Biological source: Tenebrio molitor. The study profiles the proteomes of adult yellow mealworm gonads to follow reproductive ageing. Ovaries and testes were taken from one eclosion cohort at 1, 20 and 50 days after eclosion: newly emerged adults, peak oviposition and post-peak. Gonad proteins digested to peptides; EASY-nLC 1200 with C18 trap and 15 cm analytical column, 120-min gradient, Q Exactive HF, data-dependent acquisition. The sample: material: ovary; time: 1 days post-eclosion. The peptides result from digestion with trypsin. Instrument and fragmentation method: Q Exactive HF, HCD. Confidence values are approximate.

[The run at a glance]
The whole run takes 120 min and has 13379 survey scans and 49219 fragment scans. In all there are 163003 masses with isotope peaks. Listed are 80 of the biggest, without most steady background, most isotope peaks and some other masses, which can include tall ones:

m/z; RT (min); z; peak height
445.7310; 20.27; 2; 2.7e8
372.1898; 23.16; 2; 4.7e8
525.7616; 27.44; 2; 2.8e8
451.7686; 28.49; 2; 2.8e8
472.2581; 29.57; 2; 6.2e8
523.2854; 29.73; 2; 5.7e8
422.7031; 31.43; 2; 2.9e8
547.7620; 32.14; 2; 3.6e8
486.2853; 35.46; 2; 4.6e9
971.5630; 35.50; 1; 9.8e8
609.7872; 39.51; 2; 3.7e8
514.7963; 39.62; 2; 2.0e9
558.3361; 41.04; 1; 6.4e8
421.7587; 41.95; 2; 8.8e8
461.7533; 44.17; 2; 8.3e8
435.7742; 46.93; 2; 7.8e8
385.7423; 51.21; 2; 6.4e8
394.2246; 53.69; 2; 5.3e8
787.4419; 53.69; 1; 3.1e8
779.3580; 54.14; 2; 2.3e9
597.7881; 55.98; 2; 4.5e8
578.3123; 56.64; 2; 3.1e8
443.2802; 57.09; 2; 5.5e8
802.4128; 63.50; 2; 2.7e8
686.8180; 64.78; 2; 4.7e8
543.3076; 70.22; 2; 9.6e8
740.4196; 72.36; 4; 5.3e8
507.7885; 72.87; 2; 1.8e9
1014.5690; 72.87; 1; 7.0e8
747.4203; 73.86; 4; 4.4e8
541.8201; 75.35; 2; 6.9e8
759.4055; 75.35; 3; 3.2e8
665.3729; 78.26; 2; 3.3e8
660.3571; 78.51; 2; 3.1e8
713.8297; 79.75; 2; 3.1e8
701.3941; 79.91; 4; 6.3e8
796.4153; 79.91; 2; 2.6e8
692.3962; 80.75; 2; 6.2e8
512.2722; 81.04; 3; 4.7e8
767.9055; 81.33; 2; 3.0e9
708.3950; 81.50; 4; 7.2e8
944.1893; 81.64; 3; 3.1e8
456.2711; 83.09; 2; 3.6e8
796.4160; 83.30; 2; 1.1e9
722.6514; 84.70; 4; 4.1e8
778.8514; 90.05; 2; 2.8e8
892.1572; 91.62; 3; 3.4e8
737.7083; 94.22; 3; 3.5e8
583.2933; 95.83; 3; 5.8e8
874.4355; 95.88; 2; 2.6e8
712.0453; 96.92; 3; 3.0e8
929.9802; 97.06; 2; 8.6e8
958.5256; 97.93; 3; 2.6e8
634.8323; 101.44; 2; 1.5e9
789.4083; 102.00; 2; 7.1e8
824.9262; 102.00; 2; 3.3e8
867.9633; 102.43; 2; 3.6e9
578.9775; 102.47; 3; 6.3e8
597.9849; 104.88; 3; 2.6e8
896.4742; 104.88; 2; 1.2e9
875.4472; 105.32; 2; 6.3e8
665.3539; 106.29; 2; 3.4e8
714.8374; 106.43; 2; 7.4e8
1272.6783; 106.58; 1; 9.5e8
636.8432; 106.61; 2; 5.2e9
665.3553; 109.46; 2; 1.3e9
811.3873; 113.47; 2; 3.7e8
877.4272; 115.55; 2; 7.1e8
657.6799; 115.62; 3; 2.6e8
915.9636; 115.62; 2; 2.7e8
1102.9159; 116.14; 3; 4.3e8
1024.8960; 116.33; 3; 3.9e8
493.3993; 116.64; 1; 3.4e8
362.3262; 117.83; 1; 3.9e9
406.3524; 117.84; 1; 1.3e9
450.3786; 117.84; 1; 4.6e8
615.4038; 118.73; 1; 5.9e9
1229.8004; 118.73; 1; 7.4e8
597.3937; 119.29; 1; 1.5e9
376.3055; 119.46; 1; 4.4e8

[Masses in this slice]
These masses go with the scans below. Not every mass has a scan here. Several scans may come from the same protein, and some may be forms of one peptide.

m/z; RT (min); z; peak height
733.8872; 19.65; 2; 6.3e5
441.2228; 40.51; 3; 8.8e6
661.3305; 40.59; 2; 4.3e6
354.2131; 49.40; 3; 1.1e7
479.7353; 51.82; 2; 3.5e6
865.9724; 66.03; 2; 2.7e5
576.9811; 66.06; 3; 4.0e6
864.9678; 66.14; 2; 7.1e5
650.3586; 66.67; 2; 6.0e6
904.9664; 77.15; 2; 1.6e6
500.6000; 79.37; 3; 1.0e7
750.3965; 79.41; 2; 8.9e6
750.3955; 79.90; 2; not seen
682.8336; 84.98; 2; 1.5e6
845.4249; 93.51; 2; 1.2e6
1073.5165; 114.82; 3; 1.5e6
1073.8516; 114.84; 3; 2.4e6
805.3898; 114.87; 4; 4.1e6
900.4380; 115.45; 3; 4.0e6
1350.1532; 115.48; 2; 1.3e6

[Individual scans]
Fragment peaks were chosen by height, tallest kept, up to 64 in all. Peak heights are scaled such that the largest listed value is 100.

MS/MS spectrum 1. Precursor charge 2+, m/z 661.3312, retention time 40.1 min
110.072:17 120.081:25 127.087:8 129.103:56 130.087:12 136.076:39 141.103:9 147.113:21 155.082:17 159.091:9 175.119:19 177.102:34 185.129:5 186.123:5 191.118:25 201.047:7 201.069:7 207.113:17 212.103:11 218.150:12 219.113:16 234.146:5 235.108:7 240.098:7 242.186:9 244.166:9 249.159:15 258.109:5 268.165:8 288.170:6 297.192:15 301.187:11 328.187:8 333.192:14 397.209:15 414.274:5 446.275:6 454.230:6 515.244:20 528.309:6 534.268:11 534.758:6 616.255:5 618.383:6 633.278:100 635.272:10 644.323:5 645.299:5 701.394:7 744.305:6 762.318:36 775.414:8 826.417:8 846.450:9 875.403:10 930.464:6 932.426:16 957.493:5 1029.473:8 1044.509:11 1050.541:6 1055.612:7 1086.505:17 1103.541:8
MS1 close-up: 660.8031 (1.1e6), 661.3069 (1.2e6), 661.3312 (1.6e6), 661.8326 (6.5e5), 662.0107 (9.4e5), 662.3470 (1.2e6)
Ion assignments:
  129.103 y1-H2O
  136.076 Y immonium
  120.081 F immonium
  191.118 a2
  147.113 y1
  110.072 H immonium
  219.113 b2
  397.209 y3
  130.087 y1-NH3
  534.268 y4
  846.450 y7
  1103.541 y9
  775.414 y6
  454.230 b8-H2O 2+
  644.323 y5-H2O
  234.146 y2
  645.299 y5-NH3
Suggested sequence: AFEQAIQHYSK, very strong
Protein: Mothers against decapentaplegic homolog (GEV33_003281, A0A8J6HRH8)

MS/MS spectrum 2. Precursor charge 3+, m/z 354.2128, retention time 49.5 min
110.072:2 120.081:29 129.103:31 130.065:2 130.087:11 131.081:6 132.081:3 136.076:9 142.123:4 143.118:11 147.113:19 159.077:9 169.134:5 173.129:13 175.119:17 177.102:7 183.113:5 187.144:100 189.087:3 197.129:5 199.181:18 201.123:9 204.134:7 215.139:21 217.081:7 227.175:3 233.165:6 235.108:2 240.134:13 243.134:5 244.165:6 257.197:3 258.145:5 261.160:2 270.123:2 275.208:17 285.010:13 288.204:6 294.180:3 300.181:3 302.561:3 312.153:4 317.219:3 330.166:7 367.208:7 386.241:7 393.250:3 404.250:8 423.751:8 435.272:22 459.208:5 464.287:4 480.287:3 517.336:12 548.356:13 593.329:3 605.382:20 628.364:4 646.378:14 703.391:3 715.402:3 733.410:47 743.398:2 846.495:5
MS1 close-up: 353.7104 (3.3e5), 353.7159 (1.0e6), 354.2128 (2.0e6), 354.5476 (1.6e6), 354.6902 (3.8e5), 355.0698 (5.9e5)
Ion assignments:
  187.144 a2
  733.410 y6
  129.103 y1-H2O
  215.139 b2
  147.113 y1
  199.181 int. LL-CO
  275.208 y2
  646.378 y5
  173.129 int. LS-CO
  240.134 int. EK-H2O
  517.336 y4
  130.087 y1-NH3
  201.123 int. LS
  423.751 y7 2+
  404.250 y3
  330.166 int. LSE
  367.208 y6 2+
  386.241 y3-H2O
  217.081 int. SE
  243.134 int. EI
  197.129 b2-H2O
  258.145 int. EK
  459.208 int. SEIE
  846.495 y7
  183.113 int. LS-H2O
  312.153 int. LSE-H2O
  628.364 y5-H2O
  480.287 y8 2+
  715.402 y6-H2O
  257.197 y2-H2O
  227.175 int. LL
  189.087 int. SE-CO
Suggested sequence: TLLSEIEKK, very strong
Protein: Mothers against decapentaplegic homolog (GEV33_003281, A0A8J6HRH8)

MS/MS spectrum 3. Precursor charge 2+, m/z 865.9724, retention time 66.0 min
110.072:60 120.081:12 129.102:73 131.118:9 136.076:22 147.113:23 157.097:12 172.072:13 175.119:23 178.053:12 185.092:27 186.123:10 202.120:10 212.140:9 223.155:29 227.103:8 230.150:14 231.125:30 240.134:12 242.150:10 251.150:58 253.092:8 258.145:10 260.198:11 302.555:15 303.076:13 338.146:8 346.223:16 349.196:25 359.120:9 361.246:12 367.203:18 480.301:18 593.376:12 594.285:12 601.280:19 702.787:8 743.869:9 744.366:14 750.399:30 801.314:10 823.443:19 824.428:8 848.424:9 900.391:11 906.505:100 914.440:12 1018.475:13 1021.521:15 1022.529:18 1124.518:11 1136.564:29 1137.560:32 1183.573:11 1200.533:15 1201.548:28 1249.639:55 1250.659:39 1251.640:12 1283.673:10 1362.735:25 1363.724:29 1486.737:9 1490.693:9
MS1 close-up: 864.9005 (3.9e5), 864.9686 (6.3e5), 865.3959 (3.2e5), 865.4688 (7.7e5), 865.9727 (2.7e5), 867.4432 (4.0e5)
Ion assignments:
  906.505 y8
  110.072 H immonium
  1249.639 y11
  1137.560 y10 isotope
  750.399 y13 2+
  1136.564 y10
  349.196 b3-H2O
  1362.735 y12
  175.119 y1
  136.076 Y immonium
  823.443 b7
  367.203 b3
  1022.529 y9 isotope
  480.301 b4
  1021.521 y9
  230.150 b2
  593.376 b5
  1251.640 b11-H2O
  212.140 b2-H2O
Suggested sequence: TKHLLDDPSYVATLR as its M+2 isotope, very strong
Protein: Mothers against decapentaplegic homolog (GEV33_003281, A0A8J6HRH8)

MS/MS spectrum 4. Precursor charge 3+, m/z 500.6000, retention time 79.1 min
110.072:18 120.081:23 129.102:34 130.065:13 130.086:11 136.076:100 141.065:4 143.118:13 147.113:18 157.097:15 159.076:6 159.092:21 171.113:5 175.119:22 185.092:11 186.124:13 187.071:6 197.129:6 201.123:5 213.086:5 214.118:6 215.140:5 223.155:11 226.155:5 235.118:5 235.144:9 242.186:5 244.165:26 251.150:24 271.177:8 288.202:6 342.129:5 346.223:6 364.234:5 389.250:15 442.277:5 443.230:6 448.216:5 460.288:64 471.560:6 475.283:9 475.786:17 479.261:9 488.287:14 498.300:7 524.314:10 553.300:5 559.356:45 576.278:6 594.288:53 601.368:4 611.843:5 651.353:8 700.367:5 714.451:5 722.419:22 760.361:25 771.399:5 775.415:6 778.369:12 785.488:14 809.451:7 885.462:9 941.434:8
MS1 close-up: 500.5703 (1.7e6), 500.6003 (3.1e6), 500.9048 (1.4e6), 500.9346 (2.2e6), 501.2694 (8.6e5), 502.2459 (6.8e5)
Ion assignments:
  136.076 Y immonium
  460.288 y4
  594.288 b5
  559.356 y5
  760.361 b7-H2O
  251.150 b2
  722.419 y6
  175.119 y1
  110.072 H immonium
  389.250 y3
  157.097 int. PS-CO
  186.124 y3-H2O 2+
  143.118 int. VA-CO
  778.369 b7
  223.155 a2
  185.092 int. PS
  479.261 b4
  941.434 b8
  271.177 y2-NH3
  809.451 y7
  576.278 b5-H2O
  197.129 int. TL-H2O
  288.202 y2
  346.223 b3-H2O
  171.113 int. VA
  215.140 int. TL
  442.277 y4-H2O
  213.086 int. DP
  364.234 b3
Suggested sequence: HLLDDPSYVATLR, very strong
Protein: Mothers against decapentaplegic homolog (GEV33_003281, A0A8J6HRH8)

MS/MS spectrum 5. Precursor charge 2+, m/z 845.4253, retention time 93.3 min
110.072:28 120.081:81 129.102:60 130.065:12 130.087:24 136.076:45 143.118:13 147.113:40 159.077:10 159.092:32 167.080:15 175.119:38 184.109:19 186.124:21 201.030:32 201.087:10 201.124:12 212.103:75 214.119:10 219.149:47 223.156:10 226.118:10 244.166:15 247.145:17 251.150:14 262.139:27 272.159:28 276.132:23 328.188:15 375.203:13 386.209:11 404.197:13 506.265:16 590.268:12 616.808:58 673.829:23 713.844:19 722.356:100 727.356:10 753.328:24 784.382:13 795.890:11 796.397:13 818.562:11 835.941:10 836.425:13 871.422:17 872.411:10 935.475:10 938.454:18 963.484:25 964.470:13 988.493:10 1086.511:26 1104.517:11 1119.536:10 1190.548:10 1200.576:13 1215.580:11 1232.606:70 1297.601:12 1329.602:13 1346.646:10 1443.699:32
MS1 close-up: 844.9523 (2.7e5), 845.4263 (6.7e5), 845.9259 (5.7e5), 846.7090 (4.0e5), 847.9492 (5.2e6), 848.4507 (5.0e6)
Ion assignments:
  722.356 y12 2+
  120.081 F immonium
  212.103 int. PN
  1232.606 y10
  129.102 y1-H2O
  616.808 y10 2+
  219.149 a2
  147.113 y1
  1443.699 y12
  262.139 y2
  130.087 y1-NH3
  673.829 y11 2+
  713.844 y12-NH3 2+
  184.109 int. PN-CO
  247.145 b2
  506.265 y4
  796.397 y13 2+ isotope
  836.425 precursor-H2O 2+
  795.890 y13 2+
  1215.580 y10-NH3
  988.493 y8
  1346.646 y11
  727.356 int. PFNRPD
Suggested sequence: VFPNPFNRPDLMDK, very strong
Protein: Mothers against decapentaplegic homolog (GEV33_003281, A0A8J6HRH8)

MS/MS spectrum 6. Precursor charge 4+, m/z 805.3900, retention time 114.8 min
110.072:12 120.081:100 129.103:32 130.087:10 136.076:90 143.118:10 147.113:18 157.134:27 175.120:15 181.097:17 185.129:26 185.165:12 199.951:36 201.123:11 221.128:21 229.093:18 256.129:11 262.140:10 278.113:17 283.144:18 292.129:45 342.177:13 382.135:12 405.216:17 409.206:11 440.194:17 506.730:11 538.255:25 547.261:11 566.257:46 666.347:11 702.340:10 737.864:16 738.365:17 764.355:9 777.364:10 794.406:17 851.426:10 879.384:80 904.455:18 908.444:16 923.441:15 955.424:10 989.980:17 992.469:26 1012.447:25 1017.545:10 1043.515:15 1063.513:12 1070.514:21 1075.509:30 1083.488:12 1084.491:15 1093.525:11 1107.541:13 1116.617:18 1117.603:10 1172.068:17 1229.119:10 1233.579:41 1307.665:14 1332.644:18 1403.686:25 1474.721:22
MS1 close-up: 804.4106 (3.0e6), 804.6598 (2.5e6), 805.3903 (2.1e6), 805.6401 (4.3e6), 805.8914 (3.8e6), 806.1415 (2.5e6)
Ion assignments:
  120.081 F immonium
  136.076 Y immonium
  879.384 b8
  566.257 b5
  1233.579 y9
  129.103 y1-H2O
  1075.509 b10-H2O
  157.134 a2
  185.129 b2
  992.469 b9
  1403.686 y11
  538.255 y4
  1474.721 y12
  1070.514 y8
  229.093 int. NN
  1332.644 y10
  147.113 y1
  989.980 y16 2+
  405.216 int. KEF
  794.406 y6
  440.194 b8 2+
  278.113 int. YN
  738.365 y12 2+ isotope
  737.864 y12 2+
  923.441 y7
  342.177 int. NNL
  1063.513 y17 2+
  110.072 H immonium
  382.135 int. EHD
  1093.525 b10
  547.261 b10 2+
  666.347 y5
  409.206 y3
  851.426 y14 2+
  130.087 y1-NH3
  262.140 y2
  764.355 b7
Suggested sequence: AIEHDPTDITFYNNLAAVYFEQKEFDK, very strong
Protein: Mothers against decapentaplegic homolog (GEV33_003281, A0A8J6HRH8)

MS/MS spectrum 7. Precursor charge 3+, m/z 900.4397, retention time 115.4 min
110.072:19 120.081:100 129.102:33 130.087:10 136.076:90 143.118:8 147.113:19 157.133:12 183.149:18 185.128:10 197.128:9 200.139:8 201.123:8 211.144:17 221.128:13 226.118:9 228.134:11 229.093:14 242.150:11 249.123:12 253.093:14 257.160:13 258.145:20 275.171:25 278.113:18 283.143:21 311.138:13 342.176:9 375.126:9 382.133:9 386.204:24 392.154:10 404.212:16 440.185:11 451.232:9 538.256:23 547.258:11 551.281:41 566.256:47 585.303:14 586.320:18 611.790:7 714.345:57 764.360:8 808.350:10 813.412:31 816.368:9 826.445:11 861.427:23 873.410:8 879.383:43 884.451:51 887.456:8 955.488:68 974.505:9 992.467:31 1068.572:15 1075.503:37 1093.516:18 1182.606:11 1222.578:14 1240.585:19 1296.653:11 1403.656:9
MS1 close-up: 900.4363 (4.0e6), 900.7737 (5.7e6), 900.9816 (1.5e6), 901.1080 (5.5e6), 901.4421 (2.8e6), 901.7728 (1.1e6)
Compared with scan 6, this peptide measures about 519.23 Da lighter. Shared peaks include scan 6's b2, b5, b7, b8, b9, b10, b10 2+ and y1. Moved by the same mass: scan 6's y6 to 275.171 (y2 here), y7 to 404.212 (y3 here), y8 to 551.281 (y4 here), y9 to 714.345 (y5 here), y10 to 813.412 (y6 here).
Ion assignments:
  120.081 F immonium
  136.076 Y immonium
  955.488 y8
  714.345 y5
  884.451 y7
  566.256 b5
  879.383 b8
  551.281 y4
  1075.503 b10-H2O
  129.102 y1-H2O
  992.467 b9
  813.412 y6
  275.171 y2
  386.204 y3-H2O
  538.256 b10-H2O 2+
  283.143 int. FY-CO
  258.145 y2-NH3
  147.113 y1
  110.072 H immonium
  1240.585 b11
  1093.516 b10
  278.113 int. YN
  404.212 y3
  1068.572 y9
  253.093 int. HD
  1222.578 b11-H2O
  229.093 int. NN
  257.160 y2-H2O
  311.138 int. FY
  221.128 int. TF-CO
  249.123 int. TF
  157.133 a2
  1182.606 y10
  547.258 b10 2+
  1296.653 y11
  242.150 int. AAV
  440.185 int. YFE
  228.134 int. NL
  392.154 int. YNN
  130.087 y1-NH3
  185.128 b2
  382.133 int. EHD
  342.176 int. NNL
  1403.656 b12
  816.368 b14 2+
  226.118 b4 2+
  451.232 b4
  764.360 b7
  200.139 int. NL-CO
  611.790 b11-H2O 2+
Suggested sequence: AIEHDPTDITFYNNLAAVYFEQK, very strong
Protein: Mothers against decapentaplegic homolog (GEV33_003281, A0A8J6HRH8)

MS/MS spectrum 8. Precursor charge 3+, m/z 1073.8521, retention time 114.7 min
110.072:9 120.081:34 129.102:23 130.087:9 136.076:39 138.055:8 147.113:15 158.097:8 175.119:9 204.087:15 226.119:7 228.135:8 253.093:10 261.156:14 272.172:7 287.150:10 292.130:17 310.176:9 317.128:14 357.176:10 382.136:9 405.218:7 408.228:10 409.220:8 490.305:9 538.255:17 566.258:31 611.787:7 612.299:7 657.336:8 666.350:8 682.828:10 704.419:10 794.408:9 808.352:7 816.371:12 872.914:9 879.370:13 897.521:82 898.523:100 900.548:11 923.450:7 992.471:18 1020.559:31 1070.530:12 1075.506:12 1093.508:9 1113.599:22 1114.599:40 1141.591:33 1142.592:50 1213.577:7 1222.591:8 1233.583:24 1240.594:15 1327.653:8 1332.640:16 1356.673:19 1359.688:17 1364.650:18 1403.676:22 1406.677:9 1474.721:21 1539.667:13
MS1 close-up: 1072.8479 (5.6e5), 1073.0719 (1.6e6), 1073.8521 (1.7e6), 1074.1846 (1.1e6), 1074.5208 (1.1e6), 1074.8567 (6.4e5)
Ion assignments:
  136.076 Y immonium
  120.081 F immonium
  566.258 b5
  1233.583 y9
  129.102 y1-H2O
  1403.676 y11
  1474.721 y12
  992.471 b9
  538.255 y4
  1332.640 y10
  1240.594 b11
  147.113 y1
  879.370 b8
  1070.530 y8
  1075.506 b10-H2O
  816.371 b14 2+
  130.087 y1-NH3
  794.408 y6
  382.136 int. EHD
  110.072 H immonium
  1093.508 b10
  872.914 b15 2+
  666.350 y5
  1222.591 b11-H2O
  226.119 b4 2+
  923.450 y7
  611.787 b11-H2O 2+
Suggested sequence: AIEHDPTDITFYNNLAAVYFEQKEFDK as its M+1 isotope, very strong
Protein: Mothers against decapentaplegic homolog (GEV33_003281, A0A8J6HRH8)

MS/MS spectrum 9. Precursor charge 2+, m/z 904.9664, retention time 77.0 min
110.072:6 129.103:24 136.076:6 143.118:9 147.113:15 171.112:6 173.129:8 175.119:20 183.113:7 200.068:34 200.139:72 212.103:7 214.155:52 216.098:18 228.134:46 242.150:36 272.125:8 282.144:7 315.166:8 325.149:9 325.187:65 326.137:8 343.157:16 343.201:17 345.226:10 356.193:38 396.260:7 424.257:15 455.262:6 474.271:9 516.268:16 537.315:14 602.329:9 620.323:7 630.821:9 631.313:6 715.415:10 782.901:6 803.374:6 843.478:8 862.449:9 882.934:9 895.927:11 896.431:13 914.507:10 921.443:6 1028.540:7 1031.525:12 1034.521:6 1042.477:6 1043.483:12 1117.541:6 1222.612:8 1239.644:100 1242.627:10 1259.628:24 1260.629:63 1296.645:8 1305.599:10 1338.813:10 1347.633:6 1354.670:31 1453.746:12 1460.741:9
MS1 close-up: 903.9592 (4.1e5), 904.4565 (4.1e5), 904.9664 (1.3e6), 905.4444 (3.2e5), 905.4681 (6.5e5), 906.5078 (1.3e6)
Ion assignments:
  1239.644 y11
  200.139 a2
  228.134 b2
  356.193 b3
  1354.670 y12
  175.119 y1
  1453.746 y13
  715.415 y6
  914.507 y8
  345.226 y3
  602.329 y5
  474.271 y4
  843.478 y7
  1222.612 y11-NH3
  1028.540 y9
  620.323 y11 2+
  455.262 b4
  782.901 y14-NH3 2+
Suggested sequence: (+57.02)-GLQVDPNNAQLQEGLR, moderate
Protein: Mothers against decapentaplegic homolog (GEV33_003281, A0A8J6HRH8), if the peptide is right

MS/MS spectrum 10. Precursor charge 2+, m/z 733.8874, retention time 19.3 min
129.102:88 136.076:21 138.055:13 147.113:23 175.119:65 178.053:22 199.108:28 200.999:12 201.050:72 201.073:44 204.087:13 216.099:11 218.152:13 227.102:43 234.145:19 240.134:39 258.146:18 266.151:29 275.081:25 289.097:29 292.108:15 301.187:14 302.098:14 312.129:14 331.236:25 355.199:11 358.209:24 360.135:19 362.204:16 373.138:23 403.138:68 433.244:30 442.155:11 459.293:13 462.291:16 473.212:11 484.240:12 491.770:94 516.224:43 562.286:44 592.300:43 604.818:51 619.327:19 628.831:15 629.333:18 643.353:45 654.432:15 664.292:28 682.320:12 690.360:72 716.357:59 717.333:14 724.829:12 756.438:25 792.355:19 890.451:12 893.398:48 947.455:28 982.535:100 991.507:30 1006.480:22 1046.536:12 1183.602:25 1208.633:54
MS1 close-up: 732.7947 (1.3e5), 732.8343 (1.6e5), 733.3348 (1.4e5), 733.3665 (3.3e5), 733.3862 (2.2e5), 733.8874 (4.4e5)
Ion assignments:
  982.535 y8
  491.770 y8 2+
  175.119 y1
  1208.633 y10
  604.818 y10 2+
  643.353 y5
  240.134 b2-H2O
  756.438 y6
  258.146 b2
  484.240 b4
  355.199 b3
Suggested sequence: KEPEPELPENKR as its M+1 isotope, very strong
Protein: Mothers against decapentaplegic homolog (GEV33_003281, A0A8J6HRH8)

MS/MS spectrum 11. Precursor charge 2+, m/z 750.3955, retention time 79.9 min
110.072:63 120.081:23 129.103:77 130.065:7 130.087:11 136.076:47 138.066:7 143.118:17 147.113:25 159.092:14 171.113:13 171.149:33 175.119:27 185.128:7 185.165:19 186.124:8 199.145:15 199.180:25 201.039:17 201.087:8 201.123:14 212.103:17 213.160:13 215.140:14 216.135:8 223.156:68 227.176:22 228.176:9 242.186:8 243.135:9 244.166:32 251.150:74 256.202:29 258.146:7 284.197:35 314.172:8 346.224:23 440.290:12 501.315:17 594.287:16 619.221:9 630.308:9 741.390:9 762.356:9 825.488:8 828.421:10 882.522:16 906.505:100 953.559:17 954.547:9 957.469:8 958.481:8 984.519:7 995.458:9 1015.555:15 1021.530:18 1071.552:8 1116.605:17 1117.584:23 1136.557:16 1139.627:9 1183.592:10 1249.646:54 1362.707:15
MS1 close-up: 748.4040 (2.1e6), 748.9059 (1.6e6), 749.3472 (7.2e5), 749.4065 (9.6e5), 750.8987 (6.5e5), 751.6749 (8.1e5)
Same neutral mass as scan 4, in a different charge state. Recurring here: that scan's b2, b5 and y1.
Ion assignments:
  906.505 y8
  251.150 b2
  223.156 a2
  110.072 H immonium
  1249.646 y11
  136.076 Y immonium
  175.119 y1
  199.180 int. LL-CO
  346.224 b3-H2O
  227.176 int. LL
  1021.530 y9
  143.118 int. VA-CO
  1136.557 y10
  594.287 b5
  215.140 int. TL
  171.113 int. VA
  741.390 precursor-H2O 2+
Suggested sequence: HLLDDPSYVATLR, very strong
Protein: Mothers against decapentaplegic homolog (GEV33_003281, A0A8J6HRH8)

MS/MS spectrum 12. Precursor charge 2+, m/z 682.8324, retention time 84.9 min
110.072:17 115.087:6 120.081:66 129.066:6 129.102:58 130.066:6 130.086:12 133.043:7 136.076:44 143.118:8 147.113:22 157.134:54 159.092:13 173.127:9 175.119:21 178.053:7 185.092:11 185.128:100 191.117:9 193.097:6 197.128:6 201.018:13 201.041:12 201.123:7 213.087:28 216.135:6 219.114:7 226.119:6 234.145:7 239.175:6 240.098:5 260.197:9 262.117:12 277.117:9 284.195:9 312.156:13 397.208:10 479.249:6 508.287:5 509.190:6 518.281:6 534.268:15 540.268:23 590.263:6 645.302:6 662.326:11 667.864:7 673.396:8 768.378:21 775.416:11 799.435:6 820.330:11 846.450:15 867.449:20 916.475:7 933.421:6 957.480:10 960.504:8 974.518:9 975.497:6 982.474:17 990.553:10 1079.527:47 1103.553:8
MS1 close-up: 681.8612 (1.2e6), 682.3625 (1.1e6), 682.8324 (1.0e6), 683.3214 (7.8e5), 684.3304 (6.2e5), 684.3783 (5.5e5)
Against scan 1, the neutral mass is about 43.00 Da heavier. Shared peaks include that scan's y1, y2, y3, y4, y6, y7 and y9. Moved by the same mass: that scan's b2 to 262.117.
Ion assignments:
  120.081 F immonium
  129.102 y1-H2O
  136.076 Y immonium
  147.113 y1
  110.072 H immonium
  846.450 y7
  534.268 y4
  130.086 y1-NH3
  262.117 b2
  775.416 y6
  662.326 y5
  397.208 y3
  957.480 y8-NH3
  974.518 y8
  1103.553 y9
  234.145 y2
  645.302 y5-NH3
  216.135 y2-H2O
  590.263 b5
  479.249 y8-NH3 2+
Suggested sequence: (+43.01)-AFEQAIQHYSK, moderate
Protein: Mothers against decapentaplegic homolog (GEV33_003281, A0A8J6HRH8), if the peptide is right

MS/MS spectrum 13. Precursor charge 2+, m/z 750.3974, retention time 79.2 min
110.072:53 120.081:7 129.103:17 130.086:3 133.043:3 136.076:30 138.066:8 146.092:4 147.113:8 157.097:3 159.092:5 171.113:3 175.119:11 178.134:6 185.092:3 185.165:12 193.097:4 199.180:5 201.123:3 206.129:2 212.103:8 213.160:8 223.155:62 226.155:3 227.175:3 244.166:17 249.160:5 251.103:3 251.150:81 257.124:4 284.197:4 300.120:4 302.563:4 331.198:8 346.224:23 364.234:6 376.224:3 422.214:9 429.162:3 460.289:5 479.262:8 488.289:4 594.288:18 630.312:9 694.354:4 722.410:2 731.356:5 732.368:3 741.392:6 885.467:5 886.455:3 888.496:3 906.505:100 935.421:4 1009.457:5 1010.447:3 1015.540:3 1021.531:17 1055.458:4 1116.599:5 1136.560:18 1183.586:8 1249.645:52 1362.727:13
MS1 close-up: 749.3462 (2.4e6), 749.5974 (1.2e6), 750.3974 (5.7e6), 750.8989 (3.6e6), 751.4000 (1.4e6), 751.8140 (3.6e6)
Same neutral mass as scan 4, in a different charge state and at about the same time. Shared peaks include that scan's b2, b3, b4, b5, y1 and y4.
Ion assignments:
  906.505 y8
  251.150 b2
  223.155 a2
  110.072 H immonium
  1249.645 y11
  136.076 Y immonium
  346.224 b3-H2O
  1136.560 y10
  594.288 b5
  1021.531 y9
  1362.727 y12
  175.119 y1
  479.262 b4
  741.392 precursor-H2O 2+
  364.234 b3
  199.180 int. LL-CO
  460.289 y4
  300.120 int. DPS
  888.496 y8-H2O
  171.113 int. VA
  227.175 int. LL
  251.103 int. SY
  157.097 int. PS-CO
  185.092 int. PS
Suggested sequence: HLLDDPSYVATLR, very strong
Protein: Mothers against decapentaplegic homolog (GEV33_003281, A0A8J6HRH8)

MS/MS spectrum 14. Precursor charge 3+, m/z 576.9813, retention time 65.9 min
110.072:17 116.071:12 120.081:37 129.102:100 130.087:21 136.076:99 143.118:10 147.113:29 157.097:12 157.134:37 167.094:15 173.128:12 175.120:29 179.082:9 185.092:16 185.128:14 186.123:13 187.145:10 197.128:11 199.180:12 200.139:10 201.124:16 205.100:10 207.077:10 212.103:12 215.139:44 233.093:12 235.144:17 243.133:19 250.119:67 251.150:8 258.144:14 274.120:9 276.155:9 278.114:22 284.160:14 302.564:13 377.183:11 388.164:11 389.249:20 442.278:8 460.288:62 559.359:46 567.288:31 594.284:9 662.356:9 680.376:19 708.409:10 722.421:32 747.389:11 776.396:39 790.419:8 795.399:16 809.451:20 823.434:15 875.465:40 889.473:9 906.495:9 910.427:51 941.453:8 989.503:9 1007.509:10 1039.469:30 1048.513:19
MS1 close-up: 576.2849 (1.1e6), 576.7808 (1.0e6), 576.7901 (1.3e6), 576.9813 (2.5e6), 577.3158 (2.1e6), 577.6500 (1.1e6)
Compared with scan 13, the neutral mass is about 229.14 Da heavier. Recurring here: that scan's y1, y4 and y8. Shifted by that mass: scan 13's b4 to 708.409 (b6 here), b5 to 823.434 (b7 here).
Ion assignments:
  136.076 Y immonium
  460.288 y4
  559.359 y5
  722.421 y6
  175.120 y1
  389.249 y3
  809.451 y7
  110.072 H immonium
  823.434 b7
  186.123 y3-H2O 2+
  1007.509 b9
  708.409 b6
  889.473 y8-NH3
  989.503 b9-H2O
  906.495 y8
  442.278 y4-H2O
Suggested sequence: TKHLLDDPSYVATLR, very strong
Protein: Mothers against decapentaplegic homolog (GEV33_003281, A0A8J6HRH8)
Probably co-isolated: NYVNC(+57.02)LLEK, 2+, precursor 576.79. Ions: y1 147.113, y2 276.155, b2 278.114, b3 377.183, y5 662.356, y6 776.396, y7 875.465

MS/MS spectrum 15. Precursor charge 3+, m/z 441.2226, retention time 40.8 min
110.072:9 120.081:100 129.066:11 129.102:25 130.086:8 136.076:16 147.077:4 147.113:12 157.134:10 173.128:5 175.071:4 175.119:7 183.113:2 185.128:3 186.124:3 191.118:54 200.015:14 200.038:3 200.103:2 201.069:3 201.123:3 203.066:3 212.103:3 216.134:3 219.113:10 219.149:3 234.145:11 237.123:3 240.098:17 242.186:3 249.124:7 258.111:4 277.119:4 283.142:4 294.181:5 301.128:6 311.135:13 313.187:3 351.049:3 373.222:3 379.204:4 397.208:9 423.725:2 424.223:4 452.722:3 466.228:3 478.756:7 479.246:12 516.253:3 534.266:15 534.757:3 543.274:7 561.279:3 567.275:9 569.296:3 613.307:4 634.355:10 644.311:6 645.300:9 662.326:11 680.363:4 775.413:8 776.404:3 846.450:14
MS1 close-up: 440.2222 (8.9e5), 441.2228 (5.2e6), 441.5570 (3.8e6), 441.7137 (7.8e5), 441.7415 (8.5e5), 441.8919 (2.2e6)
The same neutral mass as scan 1, at another charge. The peaks in common include scan 1's b2, y1, y2, y3, y4, y6 and y7.
Ion assignments:
  120.081 F immonium
  191.118 a2
  129.102 y1-H2O
  240.098 int. EQ-H2O
  136.076 Y immonium
  534.266 y4
  846.450 y7
  147.113 y1
  479.246 y8-NH3 2+
  662.326 y5
  234.145 y2
  219.113 b2
  157.134 int. AI-CO
  110.072 H immonium
  645.300 y5-NH3
  397.208 y3
  775.413 y6
  130.086 y1-NH3
  249.124 int. FE-CO
  478.756 y8-H2O 2+
  543.274 y9-H2O 2+
  301.128 int. HY
  644.311 y5-H2O
  277.119 int. FE
  258.111 int. EQ
  185.128 int. AI
  516.253 y4-H2O
  216.134 y2-H2O
  313.187 int. QAI
  423.725 y7 2+
  200.103 int. QA
Suggested sequence: AFEQAIQHYSK, very strong
Protein: Mothers against decapentaplegic homolog (GEV33_003281, A0A8J6HRH8)

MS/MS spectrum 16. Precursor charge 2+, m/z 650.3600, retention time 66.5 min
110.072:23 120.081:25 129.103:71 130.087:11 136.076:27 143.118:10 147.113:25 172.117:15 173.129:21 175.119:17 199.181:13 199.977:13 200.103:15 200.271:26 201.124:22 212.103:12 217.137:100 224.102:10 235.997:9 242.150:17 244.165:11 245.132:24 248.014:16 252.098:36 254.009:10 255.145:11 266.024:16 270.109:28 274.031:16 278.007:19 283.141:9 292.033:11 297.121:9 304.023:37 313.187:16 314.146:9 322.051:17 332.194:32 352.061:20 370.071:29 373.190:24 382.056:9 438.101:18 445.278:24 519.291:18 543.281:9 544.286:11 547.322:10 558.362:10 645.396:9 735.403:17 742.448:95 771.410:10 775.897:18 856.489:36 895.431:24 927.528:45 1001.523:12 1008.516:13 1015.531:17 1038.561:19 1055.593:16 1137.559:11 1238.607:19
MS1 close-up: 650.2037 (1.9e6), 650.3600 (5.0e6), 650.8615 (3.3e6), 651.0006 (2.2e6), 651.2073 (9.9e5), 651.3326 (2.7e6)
Ion assignments:
  217.137 a2
  742.448 y7
  129.103 y1-H2O
  927.528 y9
  856.489 y8
  332.194 y3
  147.113 y1
  245.132 b2
  445.278 y4
  373.190 b3
  1038.561 y10-NH3
  519.291 y10-H2O 2+
  1055.593 y10
  313.187 int. LQA
  1008.516 b10-NH3
  130.087 y1-NH3
  558.362 y5
  283.141 int. ANP
  314.146 int. QAN
  645.396 y6
Suggested sequence: MLQANPSLLGQK, very strong
Protein: Mothers against decapentaplegic homolog (GEV33_003281, A0A8J6HRH8)

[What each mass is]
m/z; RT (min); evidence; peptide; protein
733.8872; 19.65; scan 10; KEPEPELPENKR as its M+1 isotope; Mothers against decapentaplegic homolog (A0A8J6HRH8)
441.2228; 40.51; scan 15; AFEQAIQHYSK; Mothers against decapentaplegic homolog (A0A8J6HRH8)
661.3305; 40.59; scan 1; AFEQAIQHYSK; Mothers against decapentaplegic homolog (A0A8J6HRH8)
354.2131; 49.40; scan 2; TLLSEIEKK; Mothers against decapentaplegic homolog (A0A8J6HRH8)
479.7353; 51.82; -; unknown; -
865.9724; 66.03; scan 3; TKHLLDDPSYVATLR as its M+2 isotope; Mothers against decapentaplegic homolog (A0A8J6HRH8)
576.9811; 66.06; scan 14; TKHLLDDPSYVATLR; Mothers against decapentaplegic homolog (A0A8J6HRH8)
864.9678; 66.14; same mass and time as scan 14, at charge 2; TKHLLDDPSYVATLR; Mothers against decapentaplegic homolog (A0A8J6HRH8)
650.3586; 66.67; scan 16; MLQANPSLLGQK; Mothers against decapentaplegic homolog (A0A8J6HRH8)
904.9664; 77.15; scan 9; (+57.02)-GLQVDPNNAQLQEGLR (uncertain); Mothers against decapentaplegic homolog (A0A8J6HRH8), if the peptide is right
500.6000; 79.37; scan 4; HLLDDPSYVATLR; Mothers against decapentaplegic homolog (A0A8J6HRH8)
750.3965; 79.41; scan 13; HLLDDPSYVATLR; Mothers against decapentaplegic homolog (A0A8J6HRH8)
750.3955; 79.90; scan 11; HLLDDPSYVATLR; Mothers against decapentaplegic homolog (A0A8J6HRH8)
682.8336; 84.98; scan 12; (+43.01)-AFEQAIQHYSK (uncertain); Mothers against decapentaplegic homolog (A0A8J6HRH8), if the peptide is right
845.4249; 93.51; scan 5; VFPNPFNRPDLMDK; Mothers against decapentaplegic homolog (A0A8J6HRH8)
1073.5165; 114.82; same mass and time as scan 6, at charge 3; AIEHDPTDITFYNNLAAVYFEQKEFDK; Mothers against decapentaplegic homolog (A0A8J6HRH8)
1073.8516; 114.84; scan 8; AIEHDPTDITFYNNLAAVYFEQKEFDK as its M+1 isotope; Mothers against decapentaplegic homolog (A0A8J6HRH8)
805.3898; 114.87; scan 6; AIEHDPTDITFYNNLAAVYFEQKEFDK; Mothers against decapentaplegic homolog (A0A8J6HRH8)
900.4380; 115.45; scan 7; AIEHDPTDITFYNNLAAVYFEQK; Mothers against decapentaplegic homolog (A0A8J6HRH8)
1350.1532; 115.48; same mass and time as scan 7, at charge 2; AIEHDPTDITFYNNLAAVYFEQK; Mothers against decapentaplegic homolog (A0A8J6HRH8)

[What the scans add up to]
- Scans 1, 2, 3, 4, 5, 6, 7, 8, 10, 11, 13, 14, 15 and 16: 9 peptides of Mothers against decapentaplegic homolog (GEV33_003281, A0A8J6HRH8). These scans cover residues 124-137, 144-170, 214-225, 242-279 and 339-347 of its 983 residues. Scans 9 and 12 may belong here too.